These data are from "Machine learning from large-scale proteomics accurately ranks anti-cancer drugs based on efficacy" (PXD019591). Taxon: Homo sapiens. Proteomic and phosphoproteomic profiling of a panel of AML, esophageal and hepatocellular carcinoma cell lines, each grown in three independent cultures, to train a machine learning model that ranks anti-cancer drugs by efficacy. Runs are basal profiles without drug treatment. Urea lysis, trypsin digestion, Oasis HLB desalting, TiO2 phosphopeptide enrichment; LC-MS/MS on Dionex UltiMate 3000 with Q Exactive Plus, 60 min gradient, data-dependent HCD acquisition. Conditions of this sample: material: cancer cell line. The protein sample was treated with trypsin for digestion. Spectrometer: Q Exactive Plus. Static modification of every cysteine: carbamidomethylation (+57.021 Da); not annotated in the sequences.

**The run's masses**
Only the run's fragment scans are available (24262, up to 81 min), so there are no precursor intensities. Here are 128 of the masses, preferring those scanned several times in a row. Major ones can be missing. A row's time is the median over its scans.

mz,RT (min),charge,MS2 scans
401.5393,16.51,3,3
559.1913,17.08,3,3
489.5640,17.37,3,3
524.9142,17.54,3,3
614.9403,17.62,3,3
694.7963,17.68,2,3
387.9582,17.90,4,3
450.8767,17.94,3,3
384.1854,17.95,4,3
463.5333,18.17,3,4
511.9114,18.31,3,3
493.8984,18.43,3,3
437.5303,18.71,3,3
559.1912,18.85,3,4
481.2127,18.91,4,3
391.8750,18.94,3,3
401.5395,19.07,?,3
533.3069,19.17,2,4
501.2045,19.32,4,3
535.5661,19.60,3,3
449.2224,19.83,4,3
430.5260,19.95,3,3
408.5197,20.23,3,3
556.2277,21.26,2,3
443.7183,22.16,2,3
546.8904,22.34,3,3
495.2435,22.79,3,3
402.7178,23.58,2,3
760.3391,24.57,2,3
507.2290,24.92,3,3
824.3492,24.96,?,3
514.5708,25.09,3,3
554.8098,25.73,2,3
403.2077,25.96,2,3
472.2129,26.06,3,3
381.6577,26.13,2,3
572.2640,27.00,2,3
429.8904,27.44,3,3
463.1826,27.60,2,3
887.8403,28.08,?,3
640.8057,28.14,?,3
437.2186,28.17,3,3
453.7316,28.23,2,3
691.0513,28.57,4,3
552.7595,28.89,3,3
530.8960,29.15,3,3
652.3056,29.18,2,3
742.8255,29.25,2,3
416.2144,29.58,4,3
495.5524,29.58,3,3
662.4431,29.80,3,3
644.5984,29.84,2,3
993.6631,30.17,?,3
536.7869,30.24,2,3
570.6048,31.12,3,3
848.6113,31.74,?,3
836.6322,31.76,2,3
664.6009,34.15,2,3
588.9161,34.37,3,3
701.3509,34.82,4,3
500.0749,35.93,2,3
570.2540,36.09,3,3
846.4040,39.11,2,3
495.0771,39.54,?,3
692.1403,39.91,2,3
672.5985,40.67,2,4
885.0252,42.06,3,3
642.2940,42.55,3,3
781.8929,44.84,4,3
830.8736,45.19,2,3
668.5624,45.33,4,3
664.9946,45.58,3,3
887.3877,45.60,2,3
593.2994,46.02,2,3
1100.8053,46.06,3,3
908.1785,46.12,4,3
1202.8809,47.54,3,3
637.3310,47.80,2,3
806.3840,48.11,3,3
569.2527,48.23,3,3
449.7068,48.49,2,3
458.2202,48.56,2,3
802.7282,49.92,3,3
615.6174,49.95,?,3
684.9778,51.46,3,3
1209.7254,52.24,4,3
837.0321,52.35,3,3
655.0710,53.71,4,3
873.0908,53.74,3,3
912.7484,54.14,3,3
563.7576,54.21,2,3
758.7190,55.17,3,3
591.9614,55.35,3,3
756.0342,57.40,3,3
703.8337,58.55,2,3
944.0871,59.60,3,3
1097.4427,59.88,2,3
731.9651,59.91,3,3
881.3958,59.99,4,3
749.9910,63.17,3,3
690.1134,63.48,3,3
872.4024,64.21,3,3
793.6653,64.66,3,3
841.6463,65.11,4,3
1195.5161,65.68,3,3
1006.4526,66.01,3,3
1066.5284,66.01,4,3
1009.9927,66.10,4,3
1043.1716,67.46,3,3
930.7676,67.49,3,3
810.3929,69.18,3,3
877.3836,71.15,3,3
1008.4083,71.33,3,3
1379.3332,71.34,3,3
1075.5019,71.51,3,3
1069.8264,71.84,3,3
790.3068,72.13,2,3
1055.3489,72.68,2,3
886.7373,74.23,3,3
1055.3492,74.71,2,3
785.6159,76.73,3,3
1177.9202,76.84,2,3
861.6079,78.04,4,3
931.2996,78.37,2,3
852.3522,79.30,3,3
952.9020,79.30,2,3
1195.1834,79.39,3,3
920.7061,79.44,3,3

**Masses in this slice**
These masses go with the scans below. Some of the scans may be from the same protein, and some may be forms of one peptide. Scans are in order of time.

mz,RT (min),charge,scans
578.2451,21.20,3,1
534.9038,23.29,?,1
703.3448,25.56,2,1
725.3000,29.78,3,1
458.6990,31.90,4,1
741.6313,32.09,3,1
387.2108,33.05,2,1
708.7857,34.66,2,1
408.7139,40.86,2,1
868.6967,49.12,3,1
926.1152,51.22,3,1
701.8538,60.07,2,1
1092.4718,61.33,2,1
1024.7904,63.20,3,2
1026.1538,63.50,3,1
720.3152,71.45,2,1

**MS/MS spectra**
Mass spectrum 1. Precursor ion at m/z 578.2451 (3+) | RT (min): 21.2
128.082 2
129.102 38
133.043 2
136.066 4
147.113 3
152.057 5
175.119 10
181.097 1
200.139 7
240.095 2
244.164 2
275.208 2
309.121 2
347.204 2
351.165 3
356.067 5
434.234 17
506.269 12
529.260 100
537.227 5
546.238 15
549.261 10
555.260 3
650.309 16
Best candidate: AKPPSSSS(ph)TCTDSATR (confidence 25%); else AKPPSSS(ph)STCTDSATR (confidence 20%); else AKPPSS(ph)SSTCTDSATR (confidence 20%); else AKPPS(ph)SSSTCTDSATR (confidence 15%)
Fragment matches (first sequence): {"immonium C(cam)": 133.043, "y1+": 175.119, "b2+": 200.139, "y3+": 347.204, "y4+": 434.234, "y5+": 549.261, "y6+": 650.309}

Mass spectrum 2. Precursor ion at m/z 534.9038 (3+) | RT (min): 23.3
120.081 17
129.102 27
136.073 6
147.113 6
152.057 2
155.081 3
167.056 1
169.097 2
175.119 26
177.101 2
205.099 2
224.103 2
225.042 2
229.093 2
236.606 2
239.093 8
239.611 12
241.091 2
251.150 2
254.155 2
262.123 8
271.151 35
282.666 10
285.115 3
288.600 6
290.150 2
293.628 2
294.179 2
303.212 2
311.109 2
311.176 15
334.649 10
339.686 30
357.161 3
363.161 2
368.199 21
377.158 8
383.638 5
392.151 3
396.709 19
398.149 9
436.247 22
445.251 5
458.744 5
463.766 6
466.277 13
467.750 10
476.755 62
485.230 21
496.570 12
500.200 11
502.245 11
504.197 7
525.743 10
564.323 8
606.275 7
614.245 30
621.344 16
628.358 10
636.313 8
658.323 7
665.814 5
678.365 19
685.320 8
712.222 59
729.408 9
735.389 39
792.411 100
Best candidate: not identified

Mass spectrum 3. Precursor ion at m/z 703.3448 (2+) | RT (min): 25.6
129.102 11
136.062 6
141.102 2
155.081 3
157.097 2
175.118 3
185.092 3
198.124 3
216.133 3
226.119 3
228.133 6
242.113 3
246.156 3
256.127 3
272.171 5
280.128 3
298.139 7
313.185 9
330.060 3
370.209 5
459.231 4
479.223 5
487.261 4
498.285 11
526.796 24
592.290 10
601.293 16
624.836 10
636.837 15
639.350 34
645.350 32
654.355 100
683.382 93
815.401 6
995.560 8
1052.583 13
Best candidate: S(ph)SVGPSKPVSQPR (confidence 80%); else SS(ph)VGPSKPVSQPR (confidence 20%)
Fragment matches (first sequence): {"VG-CO internal": 129.102, "GP internal": 155.081, "VG internal": 157.097, "y1+": 175.118, "PS internal": 185.092, "QP-CO internal": 198.124, "SK internal": 216.133, "QP internal": 226.119, "GPS internal": 242.113, "b3-H3PO4+": 256.127, "y2+": 272.171, "PSK internal": 313.185, "GPSK internal": 370.209, "y4+": 487.261, "y9++": 498.285, "y10++": 526.796, "parent-H3PO4++": 654.355, "y6+": 683.382, "y9+": 995.560, "y10+": 1052.583}

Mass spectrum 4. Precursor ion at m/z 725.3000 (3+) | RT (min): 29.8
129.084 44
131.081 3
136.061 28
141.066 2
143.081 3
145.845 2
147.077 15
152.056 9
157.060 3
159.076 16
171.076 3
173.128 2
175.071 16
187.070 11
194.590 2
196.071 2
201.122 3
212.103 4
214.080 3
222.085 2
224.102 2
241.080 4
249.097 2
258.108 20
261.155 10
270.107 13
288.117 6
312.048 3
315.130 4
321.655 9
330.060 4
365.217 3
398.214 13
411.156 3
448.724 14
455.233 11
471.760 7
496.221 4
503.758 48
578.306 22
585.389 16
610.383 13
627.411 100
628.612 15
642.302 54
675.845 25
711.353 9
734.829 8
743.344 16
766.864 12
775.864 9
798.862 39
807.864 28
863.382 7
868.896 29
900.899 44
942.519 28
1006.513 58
Best candidate: SSTGEES(ph)GSEHPPAVPM(ox)HNK (confidence 60%); else SSTGEESGS(ph)EHPPAVPM(ox)HNK (confidence 25%)
Fragment matches (first sequence): {"y2++": 131.081, "a2+": 147.077, "b2-H2O+": 157.060, "b2+": 175.071, "b3-H2O+": 258.108, "y2+": 261.155, "TGE-H2O internal": 270.107, "TGE internal": 288.117, "b4-H2O+": 315.130, "y5++": 321.655, "PPAV internal": 365.217, "y3+": 398.214, "y8++": 455.233, "y9-CH4SO++": 471.760, "y9++": 503.758, "y5-CH4SO+": 578.306, "y5+": 642.302, "y14-H3PO4++": 743.344, "y15-H3PO4++": 807.864, "y17-H3PO4++": 900.899, "y9-CH4SO+": 942.519, "y9+": 1006.513}

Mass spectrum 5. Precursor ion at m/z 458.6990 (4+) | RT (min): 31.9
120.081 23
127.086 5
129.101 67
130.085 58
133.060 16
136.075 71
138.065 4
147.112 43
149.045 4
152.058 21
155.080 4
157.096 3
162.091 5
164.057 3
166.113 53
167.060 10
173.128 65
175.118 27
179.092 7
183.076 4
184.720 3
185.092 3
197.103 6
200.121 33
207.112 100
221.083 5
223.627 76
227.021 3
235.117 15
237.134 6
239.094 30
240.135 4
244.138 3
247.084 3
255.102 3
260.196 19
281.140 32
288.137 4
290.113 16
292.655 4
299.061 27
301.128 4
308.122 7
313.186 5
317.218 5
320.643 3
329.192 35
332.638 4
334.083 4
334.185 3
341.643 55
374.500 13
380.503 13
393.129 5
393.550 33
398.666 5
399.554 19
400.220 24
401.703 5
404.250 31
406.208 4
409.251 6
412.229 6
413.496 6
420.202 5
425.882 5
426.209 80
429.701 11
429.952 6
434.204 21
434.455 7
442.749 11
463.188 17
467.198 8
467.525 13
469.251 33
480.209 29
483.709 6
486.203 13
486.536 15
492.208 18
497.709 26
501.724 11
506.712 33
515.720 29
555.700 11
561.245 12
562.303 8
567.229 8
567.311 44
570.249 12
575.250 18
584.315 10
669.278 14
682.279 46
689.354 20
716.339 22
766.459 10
Best candidate: HS(ph)GSDRSSFSHYSGLK (confidence 50%); else HSGSDRSS(ph)FSHYSGLK (confidence 20%); else HSGSDRS(ph)SFSHYSGLK (confidence 15%)
Fragment matches (first sequence): {"immonium F": 120.081, "y1-H2O+": 129.101, "y1-NH3+": 130.085, "immonium Y": 136.075, "y1+": 147.112, "y2+": 260.196, "y3+": 317.218, "b8-H3PO4++": 398.666, "y4+": 404.250, "parent-H3PO4++++": 434.204, "parent-H3PO4++++ 13C": 434.455, "b10-H3PO4++": 515.720, "b10-H2O++": 555.700, "y5+": 567.311}

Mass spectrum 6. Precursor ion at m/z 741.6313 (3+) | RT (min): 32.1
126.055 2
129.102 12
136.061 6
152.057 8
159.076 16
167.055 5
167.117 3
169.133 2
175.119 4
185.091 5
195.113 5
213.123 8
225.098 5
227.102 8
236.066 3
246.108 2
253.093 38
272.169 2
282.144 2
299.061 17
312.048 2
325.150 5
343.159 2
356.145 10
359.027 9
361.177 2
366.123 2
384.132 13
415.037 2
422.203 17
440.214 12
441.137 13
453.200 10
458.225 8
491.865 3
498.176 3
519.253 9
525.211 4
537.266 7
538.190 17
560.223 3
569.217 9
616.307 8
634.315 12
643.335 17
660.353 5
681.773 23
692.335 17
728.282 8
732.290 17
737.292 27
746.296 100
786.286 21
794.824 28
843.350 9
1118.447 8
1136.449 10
Best candidate: DHMNASAQGHSPEEPPPPSS(ph)A (confidence 80%); else DHMNASAQGHSPEEPPPPS(ph)SA (confidence 20%)
Fragment matches (first sequence): {"y2-H3PO4+": 159.076, "PP-CO internal": 167.117, "SP internal": 185.091, "PP internal": 195.113, "a2+": 225.098, "PE internal": 227.102, "y3-H3PO4+": 246.108, "b2+": 253.093, "PPS internal": 282.144, "y4-H3PO4+": 343.159, "PEE internal": 356.145, "b3-H2O+": 366.123, "b3+": 384.132, "y5-H3PO4+": 440.214, "y4+": 441.137, "PEEP internal": 453.200, "b4+": 498.176, "b10++": 525.211, "y6-H3PO4+": 537.266, "y5+": 538.190, "b5+": 569.217, "y7-H3PO4+": 634.315, "b13++": 681.773, "y7+": 732.290, "b14-H2O++": 737.292, "b14++": 746.296, "b15++": 794.824, "b16++": 843.350, "b11-H2O+": 1118.447, "b11+": 1136.449}

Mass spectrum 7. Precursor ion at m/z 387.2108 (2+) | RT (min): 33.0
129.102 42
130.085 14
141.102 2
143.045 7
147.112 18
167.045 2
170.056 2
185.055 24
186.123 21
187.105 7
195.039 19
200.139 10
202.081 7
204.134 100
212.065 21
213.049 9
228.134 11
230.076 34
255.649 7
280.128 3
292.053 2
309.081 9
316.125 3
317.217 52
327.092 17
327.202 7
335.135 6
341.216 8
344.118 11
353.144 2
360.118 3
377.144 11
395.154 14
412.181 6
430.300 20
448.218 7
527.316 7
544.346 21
Best candidate: DNNLLGK (confidence 99%)
Fragment matches: {"y1-H2O+": 129.102, "y1-NH3+": 130.085, "y1+": 147.112, "y2-H2O+": 186.123, "y2-NH3+": 187.105, "NL-CO internal": 200.139, "a2+": 202.081, "y2+": 204.134, "b2-H2O+": 212.065, "b2-NH3+": 213.049, "NL internal": 228.134, "b2+": 230.076, "a3+": 316.125, "y3+": 317.217, "b3-NH3+": 327.092, "NLL internal": 341.216, "b3+": 344.118, "y4+": 430.300, "y5-NH3+": 527.316, "y5+": 544.346}

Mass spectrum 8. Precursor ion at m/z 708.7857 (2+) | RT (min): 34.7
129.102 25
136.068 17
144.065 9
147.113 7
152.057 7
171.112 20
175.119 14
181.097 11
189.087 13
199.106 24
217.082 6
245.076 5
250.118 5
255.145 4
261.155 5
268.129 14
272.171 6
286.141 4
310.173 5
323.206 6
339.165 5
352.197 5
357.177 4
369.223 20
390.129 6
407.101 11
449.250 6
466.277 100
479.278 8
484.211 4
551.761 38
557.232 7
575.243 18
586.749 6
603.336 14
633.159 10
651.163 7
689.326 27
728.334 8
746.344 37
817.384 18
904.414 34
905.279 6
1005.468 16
Best candidate: EDYY(ph)YHPPPR (confidence 95%)
Fragment matches: {"y1+": 175.119, "a2+": 217.082, "b2+": 245.076, "y2-NH3+": 255.145, "y2+": 272.171, "y3-NH3+": 352.197, "y3+": 369.223, "b3-H2O+": 390.129, "y4-NH3+": 449.250, "y4+": 466.277, "y8++": 586.749, "y5+": 603.336, "b4-H2O+": 633.159, "b4+": 651.163}

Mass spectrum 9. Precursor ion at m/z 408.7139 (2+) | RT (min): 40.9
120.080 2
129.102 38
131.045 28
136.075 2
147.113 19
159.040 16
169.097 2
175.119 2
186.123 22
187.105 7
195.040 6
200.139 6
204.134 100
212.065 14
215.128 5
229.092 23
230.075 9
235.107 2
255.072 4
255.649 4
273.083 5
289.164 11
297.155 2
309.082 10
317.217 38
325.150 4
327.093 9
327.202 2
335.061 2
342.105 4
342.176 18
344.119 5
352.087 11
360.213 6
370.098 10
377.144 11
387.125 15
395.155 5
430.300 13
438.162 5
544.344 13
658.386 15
Compared with scan 7, the neutral mass is about 43.01 Da heavier. Shared peaks include scan 7's y1+, y2+, y3+, y4+ and y5+. Shifted by that mass: that scan's b2+ to 273.083, b3+ to 387.125.
Best candidate: (carb)-DNNLLGK (confidence 90%)
Fragment matches: {"y1-H2O+": 129.102, "a1+": 131.045, "y1+": 147.113, "b1+": 159.040, "y2-H2O+": 186.123, "y2-NH3+": 187.105, "y2+": 204.134, "NN internal": 229.092, "b2-H2O+": 255.072, "b2+": 273.083, "y3+": 317.217, "NNL internal": 342.176, "b3-NH3+": 370.098, "b3+": 387.125, "y4+": 430.300, "y5+": 544.344, "y6+": 658.386}

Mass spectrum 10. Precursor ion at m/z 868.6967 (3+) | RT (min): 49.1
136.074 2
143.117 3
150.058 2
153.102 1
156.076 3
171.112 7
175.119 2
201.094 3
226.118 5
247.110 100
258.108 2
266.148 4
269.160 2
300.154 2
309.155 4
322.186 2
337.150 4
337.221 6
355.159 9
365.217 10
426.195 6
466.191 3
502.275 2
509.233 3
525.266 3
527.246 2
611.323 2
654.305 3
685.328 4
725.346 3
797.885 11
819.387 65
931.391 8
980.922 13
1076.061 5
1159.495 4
Best candidate: VAEPGAEATSSTGEESGS(ph)EHPPAVPM (confidence 25%); else VAEPGAEATSSTGEES(ph)GSEHPPAVPM (confidence 25%); else VAEPGAEATSS(ph)TGEESGSEHPPAVPM (confidence 10%); else VAEPGAEATS(ph)STGEESGSEHPPAVPM (confidence 10%)
Fragment matches (first sequence): {"a2+": 143.117, "y1+": 150.058, "b2-H2O+": 153.102, "b2+": 171.112, "PGA internal": 226.118, "y2+": 247.110, "GAE internal": 258.108, "PPA internal": 266.148, "b3+": 300.154, "AEPG internal": 355.159, "PPAV internal": 365.217, "PGAEA internal": 426.195, "b6+": 525.266, "PGAEAT internal": 527.246, "y6+": 611.323, "b7+": 654.305, "b8+": 725.346}

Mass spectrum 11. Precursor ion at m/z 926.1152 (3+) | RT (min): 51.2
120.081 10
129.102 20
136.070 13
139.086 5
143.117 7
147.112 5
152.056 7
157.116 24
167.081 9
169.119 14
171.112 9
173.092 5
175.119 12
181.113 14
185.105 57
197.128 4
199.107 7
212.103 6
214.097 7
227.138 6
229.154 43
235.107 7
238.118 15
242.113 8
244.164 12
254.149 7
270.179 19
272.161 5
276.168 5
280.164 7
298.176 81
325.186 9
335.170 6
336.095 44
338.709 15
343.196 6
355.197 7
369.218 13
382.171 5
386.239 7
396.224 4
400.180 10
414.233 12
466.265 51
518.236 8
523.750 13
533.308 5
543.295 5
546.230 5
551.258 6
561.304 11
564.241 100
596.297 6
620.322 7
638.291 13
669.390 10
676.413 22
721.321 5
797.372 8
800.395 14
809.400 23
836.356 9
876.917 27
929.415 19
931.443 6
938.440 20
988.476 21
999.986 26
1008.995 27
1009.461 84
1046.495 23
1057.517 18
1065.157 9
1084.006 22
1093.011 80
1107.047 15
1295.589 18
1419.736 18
Best candidate: GITAAFKPTSQHYTNPTSNPVPAS(ph)PI (confidence 99%)
Fragment matches: {"immonium F": 120.081, "a2+": 143.117, "b2+": 171.112, "y2+": 229.154, "a3+": 244.164, "b3-H2O+": 254.149, "b3+": 272.161, "y3-H3PO4+": 298.176, "b4-H2O+": 325.186, "PAS(ph) internal": 336.095, "b4+": 343.196, "a5+": 386.239, "b5-H2O+": 396.224, "NPTS internal": 400.180, "b5+": 414.233, "y5-H3PO4+": 466.265, "a6+": 533.308, "b6-H2O+": 543.295, "y5-H2O+": 546.230, "PTSQH internal": 551.258, "b6+": 561.304, "y5+": 564.241, "b12++": 620.322, "b15-H2O++": 800.395, "b15++": 809.400, "b19-H2O++": 999.986, "b19++": 1008.995, "b20++": 1057.517, "b21++": 1107.047}

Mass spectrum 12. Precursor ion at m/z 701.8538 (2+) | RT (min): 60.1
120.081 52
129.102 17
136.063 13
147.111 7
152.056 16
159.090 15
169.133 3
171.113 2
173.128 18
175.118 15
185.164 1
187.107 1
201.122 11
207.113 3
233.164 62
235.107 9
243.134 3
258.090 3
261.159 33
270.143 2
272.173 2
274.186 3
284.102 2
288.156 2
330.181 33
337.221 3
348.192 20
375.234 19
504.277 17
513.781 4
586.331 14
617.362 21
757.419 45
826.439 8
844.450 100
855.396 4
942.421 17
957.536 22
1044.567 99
Best candidate: IFSLSGT(ph)LETVR (confidence 99%)
Fragment matches: {"immonium F": 120.081, "SL-CO internal": 173.128, "y1+": 175.118, "SL internal": 201.122, "FS-CO internal": 207.113, "a2+": 233.164, "FS internal": 235.107, "LE internal": 243.134, "b2+": 261.159, "SLS-H2O internal": 270.143, "y2+": 274.186, "SLS internal": 288.156, "b3-H2O+": 330.181, "b3+": 348.192, "y3+": 375.234, "y4+": 504.277, "y5+": 617.362, "y7-H3PO4+": 757.419, "y8-H3PO4+": 844.450, "y7+": 855.396, "y8+": 942.421, "y9-H3PO4+": 957.536, "y10-H3PO4+": 1044.567}

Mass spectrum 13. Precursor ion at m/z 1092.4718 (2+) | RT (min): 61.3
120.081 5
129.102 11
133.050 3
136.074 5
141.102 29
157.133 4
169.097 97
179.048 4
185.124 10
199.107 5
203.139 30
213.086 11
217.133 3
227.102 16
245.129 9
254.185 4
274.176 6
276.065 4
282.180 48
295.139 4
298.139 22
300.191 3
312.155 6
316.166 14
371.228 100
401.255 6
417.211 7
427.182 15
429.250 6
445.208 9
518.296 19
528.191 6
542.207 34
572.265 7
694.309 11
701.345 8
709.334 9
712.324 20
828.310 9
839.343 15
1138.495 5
Best candidate: TDKSSAS(ph)APDVDDPEAFPALA (confidence 35%); else T(ph)DKSSASAPDVDDPEAFPALA (confidence 20%); else TDKSS(ph)ASAPDVDDPEAFPALA (confidence 20%); else TDKS(ph)SASAPDVDDPEAFPALA (confidence 15%)
Fragment matches (first sequence): {"immonium F": 120.081, "y2+": 203.139, "y3+": 274.176, "PAL internal": 282.180, "PEA internal": 298.139, "PDV internal": 312.155, "AFP internal": 316.166, "y4+": 371.228, "PDVD internal": 427.182, "FPAL internal": 429.250, "PEAF internal": 445.208, "y5+": 518.296, "PDVDD internal": 542.207, "b6-H2O+": 572.265, "b8+": 828.310}

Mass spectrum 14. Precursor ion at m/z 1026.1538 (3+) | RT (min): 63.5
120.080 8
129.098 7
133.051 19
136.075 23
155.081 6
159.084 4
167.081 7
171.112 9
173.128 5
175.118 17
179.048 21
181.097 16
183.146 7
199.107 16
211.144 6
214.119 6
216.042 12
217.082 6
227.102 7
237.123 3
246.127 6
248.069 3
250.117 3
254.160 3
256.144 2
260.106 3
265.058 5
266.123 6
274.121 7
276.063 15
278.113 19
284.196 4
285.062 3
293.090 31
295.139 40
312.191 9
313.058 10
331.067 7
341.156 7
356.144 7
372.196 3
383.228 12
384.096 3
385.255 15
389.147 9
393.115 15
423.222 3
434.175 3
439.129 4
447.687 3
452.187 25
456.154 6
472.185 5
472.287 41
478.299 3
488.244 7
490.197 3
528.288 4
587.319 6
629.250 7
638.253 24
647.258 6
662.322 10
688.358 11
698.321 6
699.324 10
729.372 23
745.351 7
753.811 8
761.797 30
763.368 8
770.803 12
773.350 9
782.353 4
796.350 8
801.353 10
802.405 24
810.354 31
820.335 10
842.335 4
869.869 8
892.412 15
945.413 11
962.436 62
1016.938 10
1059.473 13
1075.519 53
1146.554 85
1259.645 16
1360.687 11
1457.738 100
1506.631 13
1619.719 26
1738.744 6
Best candidate: ADHQPLTEASY(ph)VNLPTIALCNTDSPLR (confidence 95%)
Fragment matches: {"immonium Y": 136.075, "PT-CO internal": 171.112, "y1+": 175.118, "PT-H2O internal": 181.097, "PT internal": 199.107, "PL internal": 211.144, "VN internal": 214.119, "immonium Y(ph)": 216.042, "TD internal": 217.082, "LC-CO internal": 246.127, "b5-H2O++": 266.123, "LC internal": 274.121, "PLT internal": 312.191, "SY(ph)-H2O internal": 313.058, "SY(ph) internal": 331.067, "PTIA internal": 383.228, "y3+": 385.255, "b4-H2O+": 434.175, "b4+": 452.187, "y4+": 472.287, "y5+": 587.319, "b11-H2O++": 638.253, "b11++": 647.258, "b6+": 662.322, "y6+": 688.358, "y13++": 729.372, "b7-H2O+": 745.351, "b13++": 753.811, "b7+": 763.368, "b14-H2O++": 801.353, "y7+": 802.405, "b14++": 810.354, "b8+": 892.412, "y8-NH3+": 945.413, "y8+": 962.436, "y9+": 1075.519, "y10+": 1146.554, "y11+": 1259.645, "y12+": 1360.687, "y13+": 1457.738, "b13+": 1506.631, "b14+": 1619.719}

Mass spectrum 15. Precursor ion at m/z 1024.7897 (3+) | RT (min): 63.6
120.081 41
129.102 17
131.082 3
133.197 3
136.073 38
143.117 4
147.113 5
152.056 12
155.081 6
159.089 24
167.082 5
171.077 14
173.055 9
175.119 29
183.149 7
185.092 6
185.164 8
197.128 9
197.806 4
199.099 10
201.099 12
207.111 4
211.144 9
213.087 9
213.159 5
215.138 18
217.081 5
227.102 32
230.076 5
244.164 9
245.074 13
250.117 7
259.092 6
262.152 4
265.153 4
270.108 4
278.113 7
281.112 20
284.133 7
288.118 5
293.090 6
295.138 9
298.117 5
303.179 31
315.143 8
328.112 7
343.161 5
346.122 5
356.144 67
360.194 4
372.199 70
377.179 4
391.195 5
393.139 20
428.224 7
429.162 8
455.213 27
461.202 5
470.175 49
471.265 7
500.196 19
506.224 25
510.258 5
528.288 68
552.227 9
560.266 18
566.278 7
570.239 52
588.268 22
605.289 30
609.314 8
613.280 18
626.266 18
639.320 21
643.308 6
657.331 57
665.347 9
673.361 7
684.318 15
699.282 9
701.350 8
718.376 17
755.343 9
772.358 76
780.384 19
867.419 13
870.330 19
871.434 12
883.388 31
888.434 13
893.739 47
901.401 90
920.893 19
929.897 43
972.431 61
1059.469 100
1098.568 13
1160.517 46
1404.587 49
Best candidate: VLDNYLTSPLPEEVDETSAEDEGVS(ph)QR (confidence 99%)
Fragment matches: {"immonium Y": 136.073, "SP-H2O internal": 167.082, "y1+": 175.119, "PL-CO internal": 183.149, "SP internal": 185.092, "a2+": 185.164, "LT-H2O internal": 197.128, "PL internal": 211.144, "b2+": 213.159, "LT internal": 215.138, "PE internal": 227.102, "DN internal": 230.076, "NY-CO internal": 250.117, "EE internal": 259.092, "SAE-H2O internal": 270.108, "NY internal": 278.113, "SAE internal": 288.118, "y2+": 303.179, "DET-H2O internal": 328.112, "LDN internal": 343.161, "DET internal": 346.122, "PEE internal": 356.144, "y3-H3PO4+": 372.199, "NYL internal": 391.195, "DNY internal": 393.139, "PEEV internal": 455.213, "y3+": 470.175, "y4-H3PO4+": 471.265, "y8++": 500.196, "LDNY internal": 506.224, "y5-H3PO4+": 528.288, "y4-NH3+": 552.227, "PLPEE internal": 566.278, "PEEVD internal": 570.239, "b5-NH3+": 588.268, "b5+": 605.289, "y5+": 626.266, "y6-H3PO4+": 657.331, "PLPEEV internal": 665.347, "PEEVDE internal": 699.282, "b6-NH3+": 701.350, "b6+": 718.376, "y7-H3PO4+": 772.358, "y7+": 870.330, "b8-H2O+": 888.434, "y8-H3PO4+": 901.401, "y17-H3PO4++": 929.897, "y9-H3PO4+": 972.431, "y10-H3PO4+": 1059.469, "b10-H2O+": 1098.568, "y11-H3PO4+": 1160.517, "y13-H3PO4+": 1404.587}

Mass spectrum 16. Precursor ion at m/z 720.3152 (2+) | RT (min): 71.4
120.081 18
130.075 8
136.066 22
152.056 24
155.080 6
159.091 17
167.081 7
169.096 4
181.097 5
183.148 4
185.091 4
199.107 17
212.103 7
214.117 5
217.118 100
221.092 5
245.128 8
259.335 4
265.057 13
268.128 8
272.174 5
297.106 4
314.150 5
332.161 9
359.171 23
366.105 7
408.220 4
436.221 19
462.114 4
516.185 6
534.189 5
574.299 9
Best candidate: S(ph)PTPAPFSPFNPT (confidence 50%); else SPT(ph)PAPFSPFNPT (confidence 25%)
Fragment matches (first sequence): {"immonium F": 120.081, "b2-H3PO4+": 167.081, "PA internal": 169.096, "SP internal": 185.091, "y2-H2O+": 199.107, "NP internal": 212.103, "y2+": 217.118, "PF internal": 245.128, "b2+": 265.057, "b3-H3PO4+": 268.128, "PFS-H2O internal": 314.150, "PFS internal": 332.161, "PFN internal": 359.171, "b3+": 366.105, "b5-H3PO4+": 436.221, "b5-H2O+": 516.185, "b5+": 534.189}

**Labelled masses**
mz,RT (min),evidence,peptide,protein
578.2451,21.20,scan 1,AKPPSSSS(ph)TCTDSATR (only a guess),"DTNBP1, if the peptide is right"
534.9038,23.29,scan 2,unlabelled,-
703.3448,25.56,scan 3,S(ph)SVGPSKPVSQPR (site uncertain),SPIN1
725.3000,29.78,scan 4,SSTGEES(ph)GSEHPPAVPM(ox)HNK (site uncertain),RRP1B
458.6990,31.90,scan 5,HS(ph)GSDRSSFSHYSGLK (site uncertain),SERBP1
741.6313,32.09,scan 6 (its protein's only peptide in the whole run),DHMNASAQGHSPEEPPPPSS(ph)A (site uncertain),BORCS8 (rests on one peptide)
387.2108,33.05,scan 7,DNNLLGK,HSPA8 (or a close relative)
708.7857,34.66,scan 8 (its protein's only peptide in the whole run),EDYY(ph)YHPPPR,HNRNPR (rests on one peptide)
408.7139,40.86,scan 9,(carb)-DNNLLGK,HSPA8 (or a close relative)
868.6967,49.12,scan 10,VAEPGAEATSSTGEESGS(ph)EHPPAVPM (only a guess),"RRP1B, if the peptide is right"
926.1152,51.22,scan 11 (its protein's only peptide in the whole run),GITAAFKPTSQHYTNPTSNPVPAS(ph)PI,ZNF280D (rests on one peptide)
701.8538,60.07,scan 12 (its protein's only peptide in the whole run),IFSLSGT(ph)LETVR,POLDIP2 (rests on one peptide)
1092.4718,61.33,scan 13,TDKSSAS(ph)APDVDDPEAFPALA (site uncertain),SERBP1
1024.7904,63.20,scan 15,VLDNYLTSPLPEEVDETSAEDEGVS(ph)QR,CLIC1
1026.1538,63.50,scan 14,ADHQPLTEASY(ph)VNLPTIALCNTDSPLR,RPSA2 (or a close relative)
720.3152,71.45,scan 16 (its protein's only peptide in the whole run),S(ph)PTPAPFSPFNPT (uncertain),"ELF4, if the peptide is right (rests on one peptide)"

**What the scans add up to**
- Scans 5 and 13: 2 peptides of SERPINE1 mRNA-binding protein 1 (SERBP1, Q8NC51). These scans cover residues 196-211 and 388-408 of its 408 residues.